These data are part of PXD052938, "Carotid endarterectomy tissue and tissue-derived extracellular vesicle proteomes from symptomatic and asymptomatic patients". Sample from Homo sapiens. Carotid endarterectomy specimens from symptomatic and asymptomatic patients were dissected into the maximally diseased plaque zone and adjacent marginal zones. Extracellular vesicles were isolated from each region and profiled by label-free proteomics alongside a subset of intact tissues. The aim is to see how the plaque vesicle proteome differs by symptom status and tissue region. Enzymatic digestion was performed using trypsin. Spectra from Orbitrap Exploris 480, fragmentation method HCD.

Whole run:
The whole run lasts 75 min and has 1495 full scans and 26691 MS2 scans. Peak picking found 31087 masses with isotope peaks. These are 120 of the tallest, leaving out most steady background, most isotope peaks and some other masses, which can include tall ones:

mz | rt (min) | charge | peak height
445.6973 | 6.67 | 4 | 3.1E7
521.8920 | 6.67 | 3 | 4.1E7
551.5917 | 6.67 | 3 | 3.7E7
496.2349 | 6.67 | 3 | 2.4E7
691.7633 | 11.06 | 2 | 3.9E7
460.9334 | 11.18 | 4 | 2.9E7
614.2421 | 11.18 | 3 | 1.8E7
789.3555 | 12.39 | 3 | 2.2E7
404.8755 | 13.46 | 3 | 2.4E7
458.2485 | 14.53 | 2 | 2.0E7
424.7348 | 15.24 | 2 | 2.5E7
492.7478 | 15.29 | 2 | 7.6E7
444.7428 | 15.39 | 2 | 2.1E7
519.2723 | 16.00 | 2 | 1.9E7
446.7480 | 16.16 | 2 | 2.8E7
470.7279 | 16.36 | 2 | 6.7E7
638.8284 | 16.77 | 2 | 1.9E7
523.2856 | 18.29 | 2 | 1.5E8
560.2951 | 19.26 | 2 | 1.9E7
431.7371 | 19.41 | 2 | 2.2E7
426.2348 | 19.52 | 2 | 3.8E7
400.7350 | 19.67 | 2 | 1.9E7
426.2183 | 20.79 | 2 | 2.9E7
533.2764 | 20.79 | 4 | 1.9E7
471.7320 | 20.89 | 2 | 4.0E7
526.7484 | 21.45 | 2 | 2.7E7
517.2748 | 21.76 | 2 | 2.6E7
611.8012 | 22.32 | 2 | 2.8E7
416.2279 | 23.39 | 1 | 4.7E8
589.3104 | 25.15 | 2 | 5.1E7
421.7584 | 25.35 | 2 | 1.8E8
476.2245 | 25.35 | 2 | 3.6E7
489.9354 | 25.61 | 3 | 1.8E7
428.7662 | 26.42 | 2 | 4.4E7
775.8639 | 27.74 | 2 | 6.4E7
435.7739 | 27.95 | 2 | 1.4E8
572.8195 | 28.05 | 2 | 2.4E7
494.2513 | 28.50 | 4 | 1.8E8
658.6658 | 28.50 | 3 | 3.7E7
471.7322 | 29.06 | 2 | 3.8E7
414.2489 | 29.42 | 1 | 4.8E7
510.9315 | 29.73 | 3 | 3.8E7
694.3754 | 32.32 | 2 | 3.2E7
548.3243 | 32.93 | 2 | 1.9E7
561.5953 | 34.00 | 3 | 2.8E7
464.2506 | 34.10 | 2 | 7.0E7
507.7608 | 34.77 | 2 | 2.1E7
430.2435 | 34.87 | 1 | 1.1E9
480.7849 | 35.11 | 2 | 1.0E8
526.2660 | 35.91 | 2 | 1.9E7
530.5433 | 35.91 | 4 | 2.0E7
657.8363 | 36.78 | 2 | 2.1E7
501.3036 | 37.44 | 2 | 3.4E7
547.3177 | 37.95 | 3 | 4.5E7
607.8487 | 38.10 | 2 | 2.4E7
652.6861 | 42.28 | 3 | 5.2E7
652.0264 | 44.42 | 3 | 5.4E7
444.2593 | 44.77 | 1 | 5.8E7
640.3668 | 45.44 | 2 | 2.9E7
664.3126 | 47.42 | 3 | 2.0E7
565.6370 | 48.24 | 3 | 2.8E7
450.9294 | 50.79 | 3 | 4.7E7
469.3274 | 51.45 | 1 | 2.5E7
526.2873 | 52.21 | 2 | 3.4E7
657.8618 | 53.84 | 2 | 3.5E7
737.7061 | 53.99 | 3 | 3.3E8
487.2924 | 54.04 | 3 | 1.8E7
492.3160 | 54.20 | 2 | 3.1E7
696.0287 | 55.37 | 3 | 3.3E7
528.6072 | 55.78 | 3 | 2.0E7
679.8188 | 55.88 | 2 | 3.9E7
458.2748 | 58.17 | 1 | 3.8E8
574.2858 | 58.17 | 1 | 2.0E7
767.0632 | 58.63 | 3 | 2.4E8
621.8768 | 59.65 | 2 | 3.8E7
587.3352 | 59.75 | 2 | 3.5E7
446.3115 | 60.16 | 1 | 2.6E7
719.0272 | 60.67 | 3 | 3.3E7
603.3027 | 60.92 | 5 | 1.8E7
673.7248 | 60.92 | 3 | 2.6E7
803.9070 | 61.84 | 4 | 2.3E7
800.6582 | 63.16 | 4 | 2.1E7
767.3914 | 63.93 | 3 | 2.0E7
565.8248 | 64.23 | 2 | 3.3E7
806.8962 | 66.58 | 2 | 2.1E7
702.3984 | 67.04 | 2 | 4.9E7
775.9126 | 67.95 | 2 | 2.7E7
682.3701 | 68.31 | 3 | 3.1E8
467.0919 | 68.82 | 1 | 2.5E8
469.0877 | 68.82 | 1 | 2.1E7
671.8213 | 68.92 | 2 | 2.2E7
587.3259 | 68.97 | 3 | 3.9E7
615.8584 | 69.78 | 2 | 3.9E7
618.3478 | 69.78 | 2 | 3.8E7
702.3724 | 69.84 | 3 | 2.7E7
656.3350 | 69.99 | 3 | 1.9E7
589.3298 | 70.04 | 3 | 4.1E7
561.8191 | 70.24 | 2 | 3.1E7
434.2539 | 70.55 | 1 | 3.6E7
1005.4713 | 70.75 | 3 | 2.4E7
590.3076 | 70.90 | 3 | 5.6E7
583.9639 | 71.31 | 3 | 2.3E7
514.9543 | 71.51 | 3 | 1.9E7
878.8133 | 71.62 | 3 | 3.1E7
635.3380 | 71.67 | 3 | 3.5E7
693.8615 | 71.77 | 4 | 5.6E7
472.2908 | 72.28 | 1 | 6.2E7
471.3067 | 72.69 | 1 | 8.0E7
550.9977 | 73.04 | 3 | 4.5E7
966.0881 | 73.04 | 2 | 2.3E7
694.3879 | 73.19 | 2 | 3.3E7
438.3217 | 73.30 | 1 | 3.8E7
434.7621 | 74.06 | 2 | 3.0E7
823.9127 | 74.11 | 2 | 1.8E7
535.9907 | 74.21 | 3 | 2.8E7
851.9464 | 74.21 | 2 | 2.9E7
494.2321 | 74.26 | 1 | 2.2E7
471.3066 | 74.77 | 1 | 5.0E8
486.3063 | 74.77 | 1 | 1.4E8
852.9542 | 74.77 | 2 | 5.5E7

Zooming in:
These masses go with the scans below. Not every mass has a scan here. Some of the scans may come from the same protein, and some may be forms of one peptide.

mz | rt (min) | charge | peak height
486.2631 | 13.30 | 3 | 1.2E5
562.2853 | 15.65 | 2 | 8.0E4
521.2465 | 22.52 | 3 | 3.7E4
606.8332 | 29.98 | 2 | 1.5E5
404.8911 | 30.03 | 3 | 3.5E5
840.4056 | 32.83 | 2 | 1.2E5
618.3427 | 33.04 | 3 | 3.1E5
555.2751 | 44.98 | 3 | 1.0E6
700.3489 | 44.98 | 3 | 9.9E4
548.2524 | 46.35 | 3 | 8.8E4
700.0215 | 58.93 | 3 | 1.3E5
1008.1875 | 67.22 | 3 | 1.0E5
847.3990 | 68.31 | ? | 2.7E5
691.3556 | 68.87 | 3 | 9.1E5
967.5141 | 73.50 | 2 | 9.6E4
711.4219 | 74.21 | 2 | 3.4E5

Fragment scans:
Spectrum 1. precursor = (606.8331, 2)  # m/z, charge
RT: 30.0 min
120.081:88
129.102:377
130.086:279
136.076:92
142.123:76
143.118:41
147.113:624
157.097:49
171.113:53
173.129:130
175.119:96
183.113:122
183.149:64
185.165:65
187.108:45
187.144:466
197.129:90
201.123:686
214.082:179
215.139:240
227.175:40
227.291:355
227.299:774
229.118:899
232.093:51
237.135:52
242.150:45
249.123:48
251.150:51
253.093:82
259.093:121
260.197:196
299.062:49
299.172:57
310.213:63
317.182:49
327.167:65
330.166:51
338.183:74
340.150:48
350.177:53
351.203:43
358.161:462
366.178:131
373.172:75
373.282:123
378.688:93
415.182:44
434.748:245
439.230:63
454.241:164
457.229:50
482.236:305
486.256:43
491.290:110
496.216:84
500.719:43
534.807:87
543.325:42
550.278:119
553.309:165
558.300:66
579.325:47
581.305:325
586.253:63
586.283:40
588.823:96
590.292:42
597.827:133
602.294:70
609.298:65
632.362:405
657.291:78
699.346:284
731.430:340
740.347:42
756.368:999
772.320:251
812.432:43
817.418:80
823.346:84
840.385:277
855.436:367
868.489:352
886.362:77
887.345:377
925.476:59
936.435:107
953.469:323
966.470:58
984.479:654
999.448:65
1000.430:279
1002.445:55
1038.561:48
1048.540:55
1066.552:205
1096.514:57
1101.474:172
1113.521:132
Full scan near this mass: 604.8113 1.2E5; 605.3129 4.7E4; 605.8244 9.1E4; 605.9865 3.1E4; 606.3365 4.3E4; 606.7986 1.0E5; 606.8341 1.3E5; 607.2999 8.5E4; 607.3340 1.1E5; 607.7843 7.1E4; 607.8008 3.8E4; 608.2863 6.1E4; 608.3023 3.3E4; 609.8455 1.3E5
ID: GSSLHVGSDLLK
Confidence: 99%
Peaks accounted for: 147.113 = y1, 260.197 = y2, 373.282 = y3, 632.362 = y6, 731.430 = y7, 868.489 = y8, 434.748 = y8 2+, 491.290 = y9 2+, 534.807 = y10 2+, 232.093 = b3, 482.236 = b5, 581.305 = b6, 840.385 = b9, 953.469 = b10, 1066.552 = b11, 129.102 = y1-H2O, 130.086 = y1-NH3, 214.082 = b3-H2O, 327.167 = b4-H2O, 1048.540 = b11-H2O, 454.241 = a5, 553.309 = a6, 925.476 = a10, 1038.561 = a11, 597.827 = parent-H2O 2+, 373.172 = internal GSDL
Apparently also in the isolation window: VEEVGPYTYR (2+), giving 175.119 = y1, 229.118 = b2, 338.183 = y2, 358.161 = b3, 439.230 = y3, 457.229 = b4, 602.294 = y4, 699.346 = y5, 756.368 = y6, 855.436 = y7, 984.479 = y8, 1113.521 = y9

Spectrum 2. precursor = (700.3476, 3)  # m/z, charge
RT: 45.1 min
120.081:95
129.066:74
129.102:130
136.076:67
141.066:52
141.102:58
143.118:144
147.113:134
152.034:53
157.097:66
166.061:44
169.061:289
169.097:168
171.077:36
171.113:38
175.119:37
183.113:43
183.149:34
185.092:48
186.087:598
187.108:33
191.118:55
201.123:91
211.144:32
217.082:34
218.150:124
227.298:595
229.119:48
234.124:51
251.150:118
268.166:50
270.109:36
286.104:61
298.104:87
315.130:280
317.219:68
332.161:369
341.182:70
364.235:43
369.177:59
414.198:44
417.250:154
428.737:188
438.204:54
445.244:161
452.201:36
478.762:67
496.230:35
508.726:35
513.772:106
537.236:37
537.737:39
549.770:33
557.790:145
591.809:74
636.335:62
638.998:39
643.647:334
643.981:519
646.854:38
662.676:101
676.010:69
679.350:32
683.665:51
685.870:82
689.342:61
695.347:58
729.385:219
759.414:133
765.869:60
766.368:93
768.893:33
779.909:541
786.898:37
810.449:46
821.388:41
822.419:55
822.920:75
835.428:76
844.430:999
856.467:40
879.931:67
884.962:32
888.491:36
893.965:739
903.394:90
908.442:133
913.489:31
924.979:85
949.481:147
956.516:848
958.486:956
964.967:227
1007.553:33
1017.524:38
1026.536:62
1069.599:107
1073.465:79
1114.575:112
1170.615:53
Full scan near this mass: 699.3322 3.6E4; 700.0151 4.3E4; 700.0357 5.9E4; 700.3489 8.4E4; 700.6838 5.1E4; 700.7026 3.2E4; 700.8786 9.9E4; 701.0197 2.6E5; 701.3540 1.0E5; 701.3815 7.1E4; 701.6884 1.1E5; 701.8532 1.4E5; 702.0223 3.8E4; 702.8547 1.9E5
ID: GLP[+15.9949]GDAGREGFP[+15.9949]GPP[+15.9949]GFIGPR
Confidence: 35%
Could also be: GLP[+15.9949]GDAGREGFP[+15.9949]GPPGFIGP[+15.9949]R (prob. 5%); something else (prob. 60%)
Localization is not certain.
Peaks accounted for under the best match: 175.119 = y1, 759.414 = y7, 856.467 = y8, 428.737 = y8 2+, 913.489 = y9, 1026.536 = y10, 513.772 = y10 2+, 786.898 = y15 2+, 822.419 = y16 2+, 879.931 = y17 2+, 908.442 = y18 2+, 964.967 = y19 2+, 643.647 = y19 3+, 171.113 = b2, 341.182 = b4, 143.118 = a2, 120.081 = immonium F, 643.981 = y19 3+ 13C, 822.920 = y16 2+ 13C

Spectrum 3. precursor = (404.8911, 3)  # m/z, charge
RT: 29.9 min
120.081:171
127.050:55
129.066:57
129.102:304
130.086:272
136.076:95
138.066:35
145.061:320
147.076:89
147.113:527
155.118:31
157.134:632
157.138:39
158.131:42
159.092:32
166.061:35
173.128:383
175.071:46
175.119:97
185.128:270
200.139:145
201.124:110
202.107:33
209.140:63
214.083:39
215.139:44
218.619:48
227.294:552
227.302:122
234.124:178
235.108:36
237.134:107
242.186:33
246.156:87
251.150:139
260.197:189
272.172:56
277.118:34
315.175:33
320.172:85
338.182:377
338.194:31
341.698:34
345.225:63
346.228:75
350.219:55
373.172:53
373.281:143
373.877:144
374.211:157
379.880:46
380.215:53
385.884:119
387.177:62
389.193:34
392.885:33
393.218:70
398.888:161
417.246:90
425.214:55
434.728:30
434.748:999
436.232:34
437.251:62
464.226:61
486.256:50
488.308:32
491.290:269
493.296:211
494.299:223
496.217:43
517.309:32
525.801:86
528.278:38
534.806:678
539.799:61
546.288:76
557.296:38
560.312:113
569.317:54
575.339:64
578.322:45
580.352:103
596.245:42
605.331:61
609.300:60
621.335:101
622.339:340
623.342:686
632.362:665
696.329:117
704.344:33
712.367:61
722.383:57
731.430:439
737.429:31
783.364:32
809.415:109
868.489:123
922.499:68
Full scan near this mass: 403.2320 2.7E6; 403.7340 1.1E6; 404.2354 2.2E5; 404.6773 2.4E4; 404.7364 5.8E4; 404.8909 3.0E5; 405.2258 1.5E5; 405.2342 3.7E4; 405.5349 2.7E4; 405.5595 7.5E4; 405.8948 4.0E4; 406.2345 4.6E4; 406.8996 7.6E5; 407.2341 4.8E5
Same neutral mass as scan 1, in a different charge state and at about the same time. Recurring here: scan 1's y2, y3, y6, y7, y8, y8 2+, y9 2+ and y10 2+.
ID: GSSLHVGSDLLK
Confidence: 99%
Peaks accounted for: 147.113 = y1, 260.197 = y2, 373.281 = y3, 488.308 = y4, 575.339 = y5, 632.362 = y6, 731.430 = y7, 868.489 = y8, 434.748 = y8 2+, 491.290 = y9 2+, 534.806 = y10 2+, 578.322 = y11 2+, 385.884 = y11 3+, 145.061 = b2, 129.102 = y1-H2O, 130.086 = y1-NH3, 242.186 = y2-H2O, 525.801 = y10-H2O 2+, 569.317 = y11-H2O 2+, 127.050 = b2-H2O, 214.083 = b3-H2O, 464.226 = b5-H2O, 398.888 = parent-H2O 3+, 320.172 = internal SLH-H2O, 338.182 = internal SLH, 350.219 = internal LHV, 373.172 = internal GSDL, 425.214 = internal SSLH, 437.251 = internal SLHV

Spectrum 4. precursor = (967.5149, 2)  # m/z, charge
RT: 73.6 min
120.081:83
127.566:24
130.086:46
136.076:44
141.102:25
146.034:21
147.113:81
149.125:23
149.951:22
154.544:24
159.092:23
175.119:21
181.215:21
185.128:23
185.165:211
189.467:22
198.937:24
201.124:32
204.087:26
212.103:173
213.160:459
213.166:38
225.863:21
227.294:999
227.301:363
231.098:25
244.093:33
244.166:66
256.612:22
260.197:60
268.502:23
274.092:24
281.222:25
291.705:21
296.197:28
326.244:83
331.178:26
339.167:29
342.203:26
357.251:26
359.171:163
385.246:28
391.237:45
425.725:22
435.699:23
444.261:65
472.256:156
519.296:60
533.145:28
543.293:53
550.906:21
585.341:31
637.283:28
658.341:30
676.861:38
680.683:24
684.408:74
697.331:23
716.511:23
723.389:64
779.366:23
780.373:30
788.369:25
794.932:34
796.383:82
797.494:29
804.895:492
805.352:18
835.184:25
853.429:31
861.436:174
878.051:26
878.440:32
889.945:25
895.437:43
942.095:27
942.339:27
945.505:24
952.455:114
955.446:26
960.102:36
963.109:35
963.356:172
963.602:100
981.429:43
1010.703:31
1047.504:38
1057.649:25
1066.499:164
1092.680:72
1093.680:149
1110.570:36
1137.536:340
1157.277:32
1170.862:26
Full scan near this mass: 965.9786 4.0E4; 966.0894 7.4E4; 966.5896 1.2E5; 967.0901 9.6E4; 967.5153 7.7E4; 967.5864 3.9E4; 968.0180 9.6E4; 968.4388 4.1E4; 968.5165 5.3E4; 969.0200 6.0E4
ID: VILPNFLANGGDGFQMIK
Confidence: 99%
Peaks accounted for: 147.113 = y1, 260.197 = y2, 391.237 = y3, 519.296 = y4, 723.389 = y6, 895.437 = y8, 952.455 = y9, 1066.499 = y10, 1137.536 = y11, 804.895 = y15 2+, 861.436 = y16 2+, 213.160 = b2, 326.244 = b3, 684.408 = b6, 797.494 = b7, 130.086 = y1-NH3, 796.383 = y15-NH3 2+, 185.165 = a2, 359.171 = internal PNF, 472.256 = internal LPNF, 543.293 = internal PNFLA, 120.081 = immonium F

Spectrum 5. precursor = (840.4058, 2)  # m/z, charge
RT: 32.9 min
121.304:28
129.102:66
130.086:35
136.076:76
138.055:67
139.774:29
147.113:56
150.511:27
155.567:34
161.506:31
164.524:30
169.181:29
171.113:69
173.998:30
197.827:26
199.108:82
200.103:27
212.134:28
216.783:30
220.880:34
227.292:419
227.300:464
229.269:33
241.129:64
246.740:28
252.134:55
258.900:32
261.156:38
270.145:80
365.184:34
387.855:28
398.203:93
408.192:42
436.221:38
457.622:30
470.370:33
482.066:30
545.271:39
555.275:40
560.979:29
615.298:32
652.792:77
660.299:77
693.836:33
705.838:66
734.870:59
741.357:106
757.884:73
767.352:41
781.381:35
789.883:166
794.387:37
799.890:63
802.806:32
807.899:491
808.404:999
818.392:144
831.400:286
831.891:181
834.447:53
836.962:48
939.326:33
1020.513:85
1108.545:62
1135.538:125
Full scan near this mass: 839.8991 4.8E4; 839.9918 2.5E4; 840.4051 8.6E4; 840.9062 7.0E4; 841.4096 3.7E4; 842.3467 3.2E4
ID: TPAQFDADELRAAM[+15.9949]K
Confidence: 99%
Peaks accounted for: 147.113 = y1, 365.184 = y3, 436.221 = y4, 834.447 = y7, 1020.513 = y9, 1135.538 = y10, 705.838 = y12 2+, 741.357 = y13 2+, 789.883 = y14 2+, 199.108 = b2, 270.145 = b3, 398.203 = b4, 545.271 = b5, 660.299 = b6, 693.836 = b13 2+, 767.352 = b14 2+, 129.102 = y1-H2O, 130.086 = y1-NH3, 757.884 = y14-CH4SO 2+, 252.134 = b3-H2O, 171.113 = a2, 808.404 = parent-CH4SO 2+, 831.400 = parent-H2O 2+, 831.891 = parent-NH3 2+

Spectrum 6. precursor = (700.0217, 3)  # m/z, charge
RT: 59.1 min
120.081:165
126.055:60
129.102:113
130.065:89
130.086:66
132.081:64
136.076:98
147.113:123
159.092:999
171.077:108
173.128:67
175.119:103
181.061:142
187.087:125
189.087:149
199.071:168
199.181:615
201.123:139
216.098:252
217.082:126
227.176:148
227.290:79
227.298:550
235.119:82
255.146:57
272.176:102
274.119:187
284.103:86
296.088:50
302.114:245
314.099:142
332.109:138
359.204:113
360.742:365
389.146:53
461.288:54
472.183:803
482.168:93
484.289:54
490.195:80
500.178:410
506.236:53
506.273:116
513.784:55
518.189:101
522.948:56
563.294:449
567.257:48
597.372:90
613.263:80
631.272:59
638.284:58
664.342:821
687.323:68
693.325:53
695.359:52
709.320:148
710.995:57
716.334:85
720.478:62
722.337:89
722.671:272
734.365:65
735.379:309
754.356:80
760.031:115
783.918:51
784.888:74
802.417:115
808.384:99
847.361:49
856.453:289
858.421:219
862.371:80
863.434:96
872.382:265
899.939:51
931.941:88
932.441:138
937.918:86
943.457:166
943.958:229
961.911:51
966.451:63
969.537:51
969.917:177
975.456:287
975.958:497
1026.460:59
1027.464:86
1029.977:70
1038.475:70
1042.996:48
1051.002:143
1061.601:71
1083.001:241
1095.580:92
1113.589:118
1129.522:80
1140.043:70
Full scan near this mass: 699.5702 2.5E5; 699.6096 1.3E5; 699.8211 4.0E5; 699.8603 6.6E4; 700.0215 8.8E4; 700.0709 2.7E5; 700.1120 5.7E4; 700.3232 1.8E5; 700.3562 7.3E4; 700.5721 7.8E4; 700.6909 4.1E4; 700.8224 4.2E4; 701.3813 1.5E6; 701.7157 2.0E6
ID: RDLVLSGDLGSLYAM[+15.9949]TQDK
Confidence: 90%
Peaks accounted for: 147.113 = y1, 638.284 = y5, 709.320 = y6, 872.382 = y7, 1129.522 = y10, 484.289 = b4, 597.372 = b5, 856.453 = b8, 969.537 = b9, 513.784 = b10 2+, 1113.589 = b11, 129.102 = y1-H2O, 130.086 = y1-NH3, 187.087 = y3-NH3 2+, 808.384 = y7-CH4SO, 1095.580 = b11-H2O, 136.076 = immonium Y

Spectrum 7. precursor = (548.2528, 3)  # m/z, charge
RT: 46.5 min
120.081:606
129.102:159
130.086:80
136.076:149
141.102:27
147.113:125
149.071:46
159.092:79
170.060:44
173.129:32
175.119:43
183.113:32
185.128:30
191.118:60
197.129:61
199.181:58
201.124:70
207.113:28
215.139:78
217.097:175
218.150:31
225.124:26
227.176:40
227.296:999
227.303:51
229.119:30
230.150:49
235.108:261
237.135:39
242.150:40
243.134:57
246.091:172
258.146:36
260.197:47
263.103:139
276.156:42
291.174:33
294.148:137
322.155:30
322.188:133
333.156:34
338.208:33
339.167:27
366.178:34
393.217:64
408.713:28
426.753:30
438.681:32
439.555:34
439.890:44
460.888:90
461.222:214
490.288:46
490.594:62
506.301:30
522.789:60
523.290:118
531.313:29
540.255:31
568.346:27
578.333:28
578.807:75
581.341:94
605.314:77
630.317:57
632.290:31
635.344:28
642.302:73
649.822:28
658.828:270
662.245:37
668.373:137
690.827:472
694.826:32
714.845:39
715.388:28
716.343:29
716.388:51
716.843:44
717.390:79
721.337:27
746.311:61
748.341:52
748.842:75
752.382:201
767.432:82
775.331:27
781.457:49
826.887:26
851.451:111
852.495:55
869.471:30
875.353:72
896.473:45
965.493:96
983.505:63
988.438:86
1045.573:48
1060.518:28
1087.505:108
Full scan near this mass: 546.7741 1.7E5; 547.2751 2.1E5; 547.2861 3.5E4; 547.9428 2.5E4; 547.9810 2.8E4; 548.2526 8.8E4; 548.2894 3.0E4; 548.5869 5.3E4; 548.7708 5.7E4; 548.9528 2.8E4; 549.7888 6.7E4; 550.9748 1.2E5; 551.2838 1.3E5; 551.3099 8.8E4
ID: FDPDRFDDELVM[+15.9949]K
Confidence: 99%
Peaks accounted for: 147.113 = y1, 294.148 = y2, 393.217 = y3, 506.301 = y4, 635.344 = y5, 642.302 = y10 2+, 690.827 = y11 2+, 460.888 = y11 3+, 748.341 = y12 2+, 263.103 = b2, 129.102 = y1-H2O, 130.086 = y1-NH3, 230.150 = y2-CH4SO, 658.828 = y11-CH4SO 2+, 716.343 = y12-CH4SO 2+, 438.681 = b7-NH3 2+, 235.108 = a2, 746.311 = internal PDRFDD, 120.081 = immonium F, 716.843 = y12-CH4SO 2+ 13C, 748.842 = y12 2+ 13C
Apparently also in the isolation window: MNVFDTELK (2+), giving 246.091 = b2, 260.197 = y2, 490.288 = y4, 605.314 = y5, 752.382 = y6, 851.451 = y7, 965.493 = y8

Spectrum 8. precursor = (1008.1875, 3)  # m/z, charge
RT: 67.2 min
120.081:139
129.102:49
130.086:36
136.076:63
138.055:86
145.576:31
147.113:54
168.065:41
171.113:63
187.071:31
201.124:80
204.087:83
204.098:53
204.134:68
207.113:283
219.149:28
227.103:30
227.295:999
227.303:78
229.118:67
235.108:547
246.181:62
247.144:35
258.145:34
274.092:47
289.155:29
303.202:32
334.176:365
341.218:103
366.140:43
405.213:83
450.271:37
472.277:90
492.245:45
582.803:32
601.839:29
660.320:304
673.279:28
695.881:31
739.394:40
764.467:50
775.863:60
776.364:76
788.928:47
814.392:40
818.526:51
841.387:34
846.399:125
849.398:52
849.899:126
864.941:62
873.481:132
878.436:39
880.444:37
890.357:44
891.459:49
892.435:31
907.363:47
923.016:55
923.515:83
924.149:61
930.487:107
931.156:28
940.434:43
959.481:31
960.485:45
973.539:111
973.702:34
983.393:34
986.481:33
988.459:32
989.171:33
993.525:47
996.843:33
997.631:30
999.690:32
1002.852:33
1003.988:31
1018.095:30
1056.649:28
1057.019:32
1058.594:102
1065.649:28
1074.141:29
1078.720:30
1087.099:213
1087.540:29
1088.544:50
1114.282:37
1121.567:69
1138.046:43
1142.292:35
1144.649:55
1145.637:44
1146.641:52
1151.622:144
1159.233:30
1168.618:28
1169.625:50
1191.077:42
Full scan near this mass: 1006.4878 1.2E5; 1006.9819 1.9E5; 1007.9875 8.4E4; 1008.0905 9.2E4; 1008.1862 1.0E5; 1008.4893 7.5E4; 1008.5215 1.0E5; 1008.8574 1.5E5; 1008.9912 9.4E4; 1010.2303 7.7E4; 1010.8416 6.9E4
ID: SFVASNDEGVATVGLVSSTGPGGDRVLFVGK
Confidence: 99%
Peaks accounted for: 147.113 = y1, 204.134 = y2, 303.202 = y3, 450.271 = y4, 818.526 = y7, 1144.649 = y11, 873.481 = y18 2+, 923.016 = y19 2+, 973.539 = y20 2+, 1058.594 = y22 2+, 1087.099 = y23 2+, 1151.622 = y24 2+, 235.108 = b2, 334.176 = b3, 405.213 = b4, 492.245 = b5, 129.102 = y1-H2O, 130.086 = y1-NH3, 890.357 = b9-NH3, 207.113 = a2, 258.145 = internal VAS, 120.081 = immonium F, 923.515 = y19 2+ 13C
Apparently also in the isolation window: VELSEQQLQLWPSDVDK (2+), giving 229.118 = b2, 660.320 = y6, 814.392 = b7, 846.399 = y7, 959.481 = y8, 1087.540 = y9, 1168.618 = b10

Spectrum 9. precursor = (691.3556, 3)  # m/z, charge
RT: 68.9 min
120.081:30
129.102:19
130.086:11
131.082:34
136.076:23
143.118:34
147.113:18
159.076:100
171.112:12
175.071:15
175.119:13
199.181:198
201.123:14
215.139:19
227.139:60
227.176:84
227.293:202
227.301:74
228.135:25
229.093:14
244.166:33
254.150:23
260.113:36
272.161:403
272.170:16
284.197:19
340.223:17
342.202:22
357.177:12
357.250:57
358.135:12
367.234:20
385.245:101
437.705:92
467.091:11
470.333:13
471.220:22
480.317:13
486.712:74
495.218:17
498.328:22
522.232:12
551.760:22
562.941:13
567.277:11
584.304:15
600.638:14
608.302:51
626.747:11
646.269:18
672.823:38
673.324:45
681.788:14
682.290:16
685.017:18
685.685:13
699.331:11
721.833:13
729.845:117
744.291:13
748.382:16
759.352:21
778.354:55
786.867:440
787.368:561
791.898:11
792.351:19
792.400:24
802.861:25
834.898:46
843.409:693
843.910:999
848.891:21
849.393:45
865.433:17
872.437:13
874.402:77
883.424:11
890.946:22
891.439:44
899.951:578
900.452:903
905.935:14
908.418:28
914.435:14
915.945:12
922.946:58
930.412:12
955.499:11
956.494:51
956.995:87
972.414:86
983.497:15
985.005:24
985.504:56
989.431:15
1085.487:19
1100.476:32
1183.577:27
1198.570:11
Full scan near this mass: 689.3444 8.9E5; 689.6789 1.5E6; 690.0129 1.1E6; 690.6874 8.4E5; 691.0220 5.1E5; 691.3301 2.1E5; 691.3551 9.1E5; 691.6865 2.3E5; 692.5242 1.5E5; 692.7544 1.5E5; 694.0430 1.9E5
ID: LIDFSAQIAEGM[+15.9949]AYIERK isolated at M+1
Confidence: 55%
Could also be: something else (prob. 45%)
Peaks accounted for: 147.113 = y1, 983.497 = y8, 1183.577 = y10, 748.382 = y13 2+, 791.898 = y14 2+, 865.433 = y15 2+, 922.946 = y16 2+, 227.176 = b2, 342.202 = b3, 129.102 = y1-H2O, 130.086 = y1-NH3, 890.946 = y16-CH4SO 2+, 914.435 = y16-NH3 2+, 199.181 = a2, 685.017 = parent-H2O 3+, 120.081 = immonium F, 136.076 = immonium Y, 792.400 = y14 2+ 13C, 891.439 = y16-CH4SO 2+ 13C

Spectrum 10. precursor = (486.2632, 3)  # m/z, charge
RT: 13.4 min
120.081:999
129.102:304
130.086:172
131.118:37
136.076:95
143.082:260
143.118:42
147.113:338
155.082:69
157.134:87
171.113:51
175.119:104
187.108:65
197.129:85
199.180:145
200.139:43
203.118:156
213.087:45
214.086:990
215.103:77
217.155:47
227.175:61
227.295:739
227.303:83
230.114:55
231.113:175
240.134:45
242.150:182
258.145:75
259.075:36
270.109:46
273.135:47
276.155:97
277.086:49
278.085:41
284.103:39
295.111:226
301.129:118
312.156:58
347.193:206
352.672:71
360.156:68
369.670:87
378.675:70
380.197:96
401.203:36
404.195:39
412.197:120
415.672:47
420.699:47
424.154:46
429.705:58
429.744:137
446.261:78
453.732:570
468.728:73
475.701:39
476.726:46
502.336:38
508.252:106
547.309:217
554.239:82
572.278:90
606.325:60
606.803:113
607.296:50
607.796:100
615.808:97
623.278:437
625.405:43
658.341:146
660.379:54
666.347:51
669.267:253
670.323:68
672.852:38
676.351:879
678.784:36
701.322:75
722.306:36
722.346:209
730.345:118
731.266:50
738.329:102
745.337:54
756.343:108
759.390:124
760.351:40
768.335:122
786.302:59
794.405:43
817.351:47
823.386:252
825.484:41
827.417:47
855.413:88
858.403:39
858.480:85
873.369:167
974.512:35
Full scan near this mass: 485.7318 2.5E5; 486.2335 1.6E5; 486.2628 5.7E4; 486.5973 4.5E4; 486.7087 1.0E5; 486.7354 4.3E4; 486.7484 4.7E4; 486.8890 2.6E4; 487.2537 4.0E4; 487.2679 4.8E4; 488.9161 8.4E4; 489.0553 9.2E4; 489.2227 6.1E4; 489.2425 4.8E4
ID: ILQEDPTNTAARK
Confidence: 90%
Peaks accounted for: 147.113 = y1, 660.379 = y6, 858.480 = y8, 429.744 = y8 2+, 615.808 = y11 2+, 227.175 = b2, 129.102 = y1-H2O, 130.086 = y1-NH3, 606.803 = y11-H2O 2+, 607.296 = y11-NH3 2+, 199.180 = a2

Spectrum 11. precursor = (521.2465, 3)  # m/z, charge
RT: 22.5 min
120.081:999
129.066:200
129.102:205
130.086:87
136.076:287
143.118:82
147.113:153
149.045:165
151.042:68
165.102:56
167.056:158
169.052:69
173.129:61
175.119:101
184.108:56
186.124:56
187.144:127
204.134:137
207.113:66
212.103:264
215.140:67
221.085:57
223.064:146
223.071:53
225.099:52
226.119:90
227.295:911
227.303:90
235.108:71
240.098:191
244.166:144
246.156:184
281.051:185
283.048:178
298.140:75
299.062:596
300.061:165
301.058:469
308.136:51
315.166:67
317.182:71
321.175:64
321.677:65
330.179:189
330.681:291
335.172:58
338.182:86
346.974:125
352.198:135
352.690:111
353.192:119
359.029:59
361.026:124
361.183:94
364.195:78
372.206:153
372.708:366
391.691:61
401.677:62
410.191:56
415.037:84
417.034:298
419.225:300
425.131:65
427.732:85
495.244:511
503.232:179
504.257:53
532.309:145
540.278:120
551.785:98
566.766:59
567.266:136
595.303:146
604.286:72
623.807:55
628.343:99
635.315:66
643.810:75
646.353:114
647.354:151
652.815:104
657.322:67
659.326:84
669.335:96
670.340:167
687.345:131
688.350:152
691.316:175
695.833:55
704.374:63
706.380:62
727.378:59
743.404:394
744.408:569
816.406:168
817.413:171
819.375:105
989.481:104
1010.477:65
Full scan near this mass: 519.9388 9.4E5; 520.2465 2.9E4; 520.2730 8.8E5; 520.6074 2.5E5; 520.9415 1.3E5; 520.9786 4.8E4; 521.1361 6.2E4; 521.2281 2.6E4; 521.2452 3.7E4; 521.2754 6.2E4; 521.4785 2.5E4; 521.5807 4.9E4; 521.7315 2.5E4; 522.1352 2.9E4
ID: EQDSLGLQSHEYR
Confidence: 90%
Peaks accounted for: 175.119 = y1, 338.182 = y2, 604.286 = y4, 691.316 = y5, 819.375 = y6, 410.191 = y6 2+, 989.481 = y8, 495.244 = y8 2+, 551.785 = y9 2+, 595.303 = y10 2+, 652.815 = y11 2+, 401.677 = y6-NH3 2+, 643.810 = y11-H2O 2+, 240.098 = b2-H2O, 136.076 = immonium Y
Apparently also in the isolation window: TLHSTFQPNISQGK (3+), giving 147.113 = y1, 204.134 = y2, 215.140 = b2, 352.198 = b3, 419.225 = y4, 532.309 = y5, 540.278 = b5, 646.353 = y6, 687.345 = b6, 743.404 = y7

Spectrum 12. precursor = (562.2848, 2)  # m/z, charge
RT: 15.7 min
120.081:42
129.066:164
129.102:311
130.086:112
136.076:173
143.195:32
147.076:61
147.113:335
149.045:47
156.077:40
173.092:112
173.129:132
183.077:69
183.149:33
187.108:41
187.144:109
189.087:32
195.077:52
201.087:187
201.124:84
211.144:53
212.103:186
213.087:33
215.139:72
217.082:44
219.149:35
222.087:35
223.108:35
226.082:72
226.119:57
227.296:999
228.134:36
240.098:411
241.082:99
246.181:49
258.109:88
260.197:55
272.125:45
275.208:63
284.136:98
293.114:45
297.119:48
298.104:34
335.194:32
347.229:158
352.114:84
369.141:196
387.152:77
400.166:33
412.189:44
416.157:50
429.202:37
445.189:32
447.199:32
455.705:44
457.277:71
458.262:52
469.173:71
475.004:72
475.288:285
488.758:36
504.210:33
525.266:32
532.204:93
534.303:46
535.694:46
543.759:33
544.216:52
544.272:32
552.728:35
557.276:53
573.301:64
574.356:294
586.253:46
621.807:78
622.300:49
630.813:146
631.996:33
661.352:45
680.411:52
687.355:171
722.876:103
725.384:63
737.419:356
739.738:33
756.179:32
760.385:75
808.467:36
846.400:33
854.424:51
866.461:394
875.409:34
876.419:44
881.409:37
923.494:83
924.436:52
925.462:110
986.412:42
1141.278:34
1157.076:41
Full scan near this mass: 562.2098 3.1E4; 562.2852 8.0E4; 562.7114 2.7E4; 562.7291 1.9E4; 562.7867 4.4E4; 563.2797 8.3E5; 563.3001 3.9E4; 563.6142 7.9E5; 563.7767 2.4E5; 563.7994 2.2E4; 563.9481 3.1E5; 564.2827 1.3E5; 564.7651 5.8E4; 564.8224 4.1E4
ID: EQEYVQTVK
Confidence: 99%
Peaks accounted for: 147.113 = y1, 246.181 = y2, 347.229 = y3, 475.288 = y4, 574.356 = y5, 737.419 = y6, 866.461 = y7, 258.109 = b2, 387.152 = b3, 129.102 = y1-H2O, 130.086 = y1-NH3, 457.277 = y4-H2O, 458.262 = y4-NH3, 488.758 = y8-H2O 2+, 240.098 = b2-H2O, 241.082 = b2-NH3, 369.141 = b3-H2O, 532.204 = b4-H2O, 136.076 = immonium Y

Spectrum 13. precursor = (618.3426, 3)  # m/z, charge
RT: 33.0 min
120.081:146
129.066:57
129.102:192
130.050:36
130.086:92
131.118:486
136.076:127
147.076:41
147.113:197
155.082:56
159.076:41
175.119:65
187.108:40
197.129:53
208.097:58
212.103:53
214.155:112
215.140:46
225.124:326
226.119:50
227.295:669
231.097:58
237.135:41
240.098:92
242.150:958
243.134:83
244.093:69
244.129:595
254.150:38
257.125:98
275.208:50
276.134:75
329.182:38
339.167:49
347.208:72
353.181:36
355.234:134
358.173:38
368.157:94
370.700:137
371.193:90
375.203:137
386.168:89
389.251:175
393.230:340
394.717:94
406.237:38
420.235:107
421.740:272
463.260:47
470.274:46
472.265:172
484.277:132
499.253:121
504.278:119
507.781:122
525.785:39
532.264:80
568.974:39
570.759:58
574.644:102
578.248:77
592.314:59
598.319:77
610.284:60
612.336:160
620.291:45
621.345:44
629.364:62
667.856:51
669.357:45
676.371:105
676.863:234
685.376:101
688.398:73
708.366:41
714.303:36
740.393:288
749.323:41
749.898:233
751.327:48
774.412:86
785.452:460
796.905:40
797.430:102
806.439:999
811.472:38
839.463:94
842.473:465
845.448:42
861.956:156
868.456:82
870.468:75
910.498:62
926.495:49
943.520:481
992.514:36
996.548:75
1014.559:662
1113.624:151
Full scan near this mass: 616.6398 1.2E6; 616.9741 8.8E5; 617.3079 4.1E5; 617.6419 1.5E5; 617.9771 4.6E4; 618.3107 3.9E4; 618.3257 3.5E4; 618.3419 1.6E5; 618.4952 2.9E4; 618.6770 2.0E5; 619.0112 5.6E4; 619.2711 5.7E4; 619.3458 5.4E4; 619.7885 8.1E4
ID: LQLEQQVATGPALDNKK
Confidence: 99%
Peaks accounted for: 147.113 = y1, 275.208 = y2, 389.251 = y3, 504.278 = y4, 688.398 = y6, 785.452 = y7, 393.230 = y7 2+, 842.473 = y8, 421.740 = y8 2+, 943.520 = y9, 472.265 = y9 2+, 1014.559 = y10, 507.781 = y10 2+, 1113.624 = y11, 621.345 = y12 2+, 685.376 = y13 2+, 749.898 = y14 2+, 806.439 = y15 2+, 870.468 = y16 2+, 242.150 = b2, 355.234 = b3, 484.277 = b4, 612.336 = b5, 740.393 = b6, 839.463 = b7, 910.498 = b8, 129.102 = y1-H2O, 130.086 = y1-NH3, 244.129 = y4-NH3 2+, 926.495 = y9-NH3, 463.260 = y9-H2O 2+, 996.548 = y10-H2O, 676.371 = y13-H2O 2+, 676.863 = y13-NH3 2+, 797.430 = y15-H2O 2+, 861.956 = y16-NH3 2+, 225.124 = b2-NH3, 845.448 = b16-NH3 2+, 214.155 = a2, 811.472 = a7, 155.082 = internal GP, 159.076 = internal TG, 215.140 = internal LE-CO, 226.119 = internal GPA, 243.134 = internal LE, 257.125 = internal QQ, 329.182 = internal VATG, 353.181 = internal QLE-H2O, 358.173 = internal DNK, 368.157 = internal EQQ-H2O, 371.193 = internal QLE, 386.168 = internal EQQ, 499.253 = internal QLEQ

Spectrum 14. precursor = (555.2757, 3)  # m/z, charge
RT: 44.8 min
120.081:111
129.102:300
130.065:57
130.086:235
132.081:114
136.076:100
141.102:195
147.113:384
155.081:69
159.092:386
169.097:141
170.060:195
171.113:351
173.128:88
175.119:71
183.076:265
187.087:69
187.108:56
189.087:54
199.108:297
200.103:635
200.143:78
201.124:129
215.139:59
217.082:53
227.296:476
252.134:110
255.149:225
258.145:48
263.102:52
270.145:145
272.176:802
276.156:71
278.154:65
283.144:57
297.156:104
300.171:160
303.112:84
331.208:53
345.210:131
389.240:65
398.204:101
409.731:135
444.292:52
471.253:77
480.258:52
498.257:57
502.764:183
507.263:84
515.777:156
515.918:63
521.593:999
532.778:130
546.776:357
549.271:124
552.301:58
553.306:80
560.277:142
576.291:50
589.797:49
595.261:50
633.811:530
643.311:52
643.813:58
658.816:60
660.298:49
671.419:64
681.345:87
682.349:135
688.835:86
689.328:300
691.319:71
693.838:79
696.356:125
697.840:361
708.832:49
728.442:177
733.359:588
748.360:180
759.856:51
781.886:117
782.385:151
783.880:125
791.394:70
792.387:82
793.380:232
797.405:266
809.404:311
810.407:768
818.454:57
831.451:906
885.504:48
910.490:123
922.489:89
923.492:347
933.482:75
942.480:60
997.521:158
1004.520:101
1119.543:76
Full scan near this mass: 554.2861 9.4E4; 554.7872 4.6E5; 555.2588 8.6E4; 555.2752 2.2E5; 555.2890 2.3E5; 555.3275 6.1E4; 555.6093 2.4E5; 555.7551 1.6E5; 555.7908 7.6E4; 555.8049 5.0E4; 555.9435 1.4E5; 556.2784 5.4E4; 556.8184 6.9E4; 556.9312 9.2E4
Against scan 5, the neutral mass is about 15.99 Da lighter. Recurring here: scan 5's b2, b3, b4, b6, b13 2+ and y1. Moved by the same mass, divided by the ion's charge: that scan's y7 to 818.454, y9 to 1004.520, y10 to 1119.543, y12 2+ to 697.840, y13 2+ to 733.359.
ID: TPAQFDADELRAAMK
Confidence: 99%
Peaks accounted for: 147.113 = y1, 278.154 = y2, 345.210 = y6 2+, 818.454 = y7, 409.731 = y7 2+, 933.482 = y8, 1004.520 = y9, 502.764 = y9 2+, 1119.543 = y10, 560.277 = y10 2+, 633.811 = y11 2+, 697.840 = y12 2+, 733.359 = y13 2+, 781.886 = y14 2+, 521.593 = y14 3+, 199.108 = b2, 270.145 = b3, 398.204 = b4, 660.298 = b6, 693.838 = b13 2+, 129.102 = y1-H2O, 130.086 = y1-NH3, 688.835 = y12-H2O 2+, 689.328 = y12-NH3 2+, 252.134 = b3-H2O, 171.113 = a2, 549.271 = parent-H2O 3+, 297.156 = internal PAQ, 120.081 = immonium F, 782.385 = y14 2+ 13C

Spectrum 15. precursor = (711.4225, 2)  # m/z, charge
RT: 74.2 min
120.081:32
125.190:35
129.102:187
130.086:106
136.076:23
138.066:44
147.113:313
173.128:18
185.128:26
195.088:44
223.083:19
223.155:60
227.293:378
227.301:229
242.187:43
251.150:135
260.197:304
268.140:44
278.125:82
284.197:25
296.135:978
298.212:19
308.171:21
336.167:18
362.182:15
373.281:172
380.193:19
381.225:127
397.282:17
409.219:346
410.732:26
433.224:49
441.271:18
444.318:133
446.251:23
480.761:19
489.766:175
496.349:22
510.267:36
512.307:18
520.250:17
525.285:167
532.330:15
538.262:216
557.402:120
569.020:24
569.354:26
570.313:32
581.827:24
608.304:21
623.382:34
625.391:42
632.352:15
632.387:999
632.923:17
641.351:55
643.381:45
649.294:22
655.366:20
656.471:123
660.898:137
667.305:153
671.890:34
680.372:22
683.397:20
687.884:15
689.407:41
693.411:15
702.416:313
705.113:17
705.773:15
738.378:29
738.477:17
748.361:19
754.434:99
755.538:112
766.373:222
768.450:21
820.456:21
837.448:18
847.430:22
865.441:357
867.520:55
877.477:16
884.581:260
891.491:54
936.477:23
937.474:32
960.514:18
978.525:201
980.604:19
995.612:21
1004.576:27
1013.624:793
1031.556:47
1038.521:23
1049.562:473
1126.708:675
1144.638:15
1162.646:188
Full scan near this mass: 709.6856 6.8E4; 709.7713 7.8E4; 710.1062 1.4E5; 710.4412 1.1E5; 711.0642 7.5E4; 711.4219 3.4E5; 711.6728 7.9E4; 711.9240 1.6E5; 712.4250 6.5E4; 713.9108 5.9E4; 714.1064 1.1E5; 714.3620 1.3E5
ID: TGHLEEVVLALLK
Confidence: 99%
Peaks accounted for: 147.113 = y1, 260.197 = y2, 373.281 = y3, 444.318 = y4, 557.402 = y5, 656.471 = y6, 755.538 = y7, 884.581 = y8, 1013.624 = y9, 1126.708 = y10, 632.387 = y11 2+, 660.898 = y12 2+, 296.135 = b3, 409.219 = b4, 538.262 = b5, 667.305 = b6, 766.373 = b7, 865.441 = b8, 433.224 = b8 2+, 978.525 = b9, 489.766 = b9 2+, 1049.562 = b10, 525.285 = b10 2+, 1162.646 = b11, 581.827 = b11 2+, 129.102 = y1-H2O, 130.086 = y1-NH3, 242.187 = y2-H2O, 995.612 = y9-H2O, 623.382 = y11-H2O 2+, 278.125 = b3-H2O, 520.250 = b5-H2O, 649.294 = b6-H2O, 748.361 = b7-H2O, 847.430 = b8-H2O, 960.514 = b9-H2O, 480.761 = b9-H2O 2+, 1031.556 = b10-H2O, 1144.638 = b11-H2O, 268.140 = a3, 381.225 = a4, 510.267 = a5, 738.378 = a7, 837.448 = a8, 702.416 = parent-H2O 2+, 185.128 = internal LA, 195.088 = internal GH, 223.155 = internal HL-CO, 251.150 = internal HL, 284.197 = internal VLA, 298.212 = internal LAL, 308.171 = internal GHL, 362.182 = internal HLE-H2O, 380.193 = internal HLE, 397.282 = internal VLAL, 441.271 = internal EVVL

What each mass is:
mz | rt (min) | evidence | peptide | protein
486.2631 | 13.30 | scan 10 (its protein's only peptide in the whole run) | ILQEDPTNTAARK | EMC2 (rests on one peptide)
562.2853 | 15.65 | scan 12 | EQEYVQTVK | ANXA1
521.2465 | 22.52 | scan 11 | EQDSLGLQSHEYR | PLXND1
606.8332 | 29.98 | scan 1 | GSSLHVGSDLLK | PLXNB2
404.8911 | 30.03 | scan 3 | GSSLHVGSDLLK | PLXNB2
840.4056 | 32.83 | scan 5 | TPAQFDADELRAAM[+15.9949]K | ANXA1
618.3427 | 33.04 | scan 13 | LQLEQQVATGPALDNKK | PLXNB2
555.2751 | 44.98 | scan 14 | TPAQFDADELRAAMK | ANXA1
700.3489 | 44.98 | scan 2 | GLP[+15.9949]GDAGREGFP[+15.9949]GPP[+15.9949]GFIGPR (only a guess) | COL4A2, if the peptide is right
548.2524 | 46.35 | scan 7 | FDPDRFDDELVM[+15.9949]K | CYP20A1
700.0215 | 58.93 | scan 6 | RDLVLSGDLGSLYAM[+15.9949]TQDK | PLXNB2
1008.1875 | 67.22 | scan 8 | SFVASNDEGVATVGLVSSTGPGGDRVLFVGK | PLXNB2
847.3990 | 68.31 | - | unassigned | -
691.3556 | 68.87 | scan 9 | LIDFSAQIAEGM[+15.9949]AYIERK isolated at M+1 (uncertain) | LYN, if the peptide is right
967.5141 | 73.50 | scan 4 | VILPNFLANGGDGFQMIK | NT5E
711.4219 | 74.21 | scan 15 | TGHLEEVVLALLK | ANXA1

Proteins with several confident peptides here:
- Scans 1, 3, 6, 8 and 13: 4 peptides of Plexin-B2 (PLXNB2, O15031). These scans cover residues 61-77, 142-172, 442-460 and 697-708 of its 1838 residues.
- Scans 5, 12, 14 and 15: 3 peptides of Annexin A1 (ANXA1, P04083). These scans cover residues 18-26 and 101-128 of its 346 residues.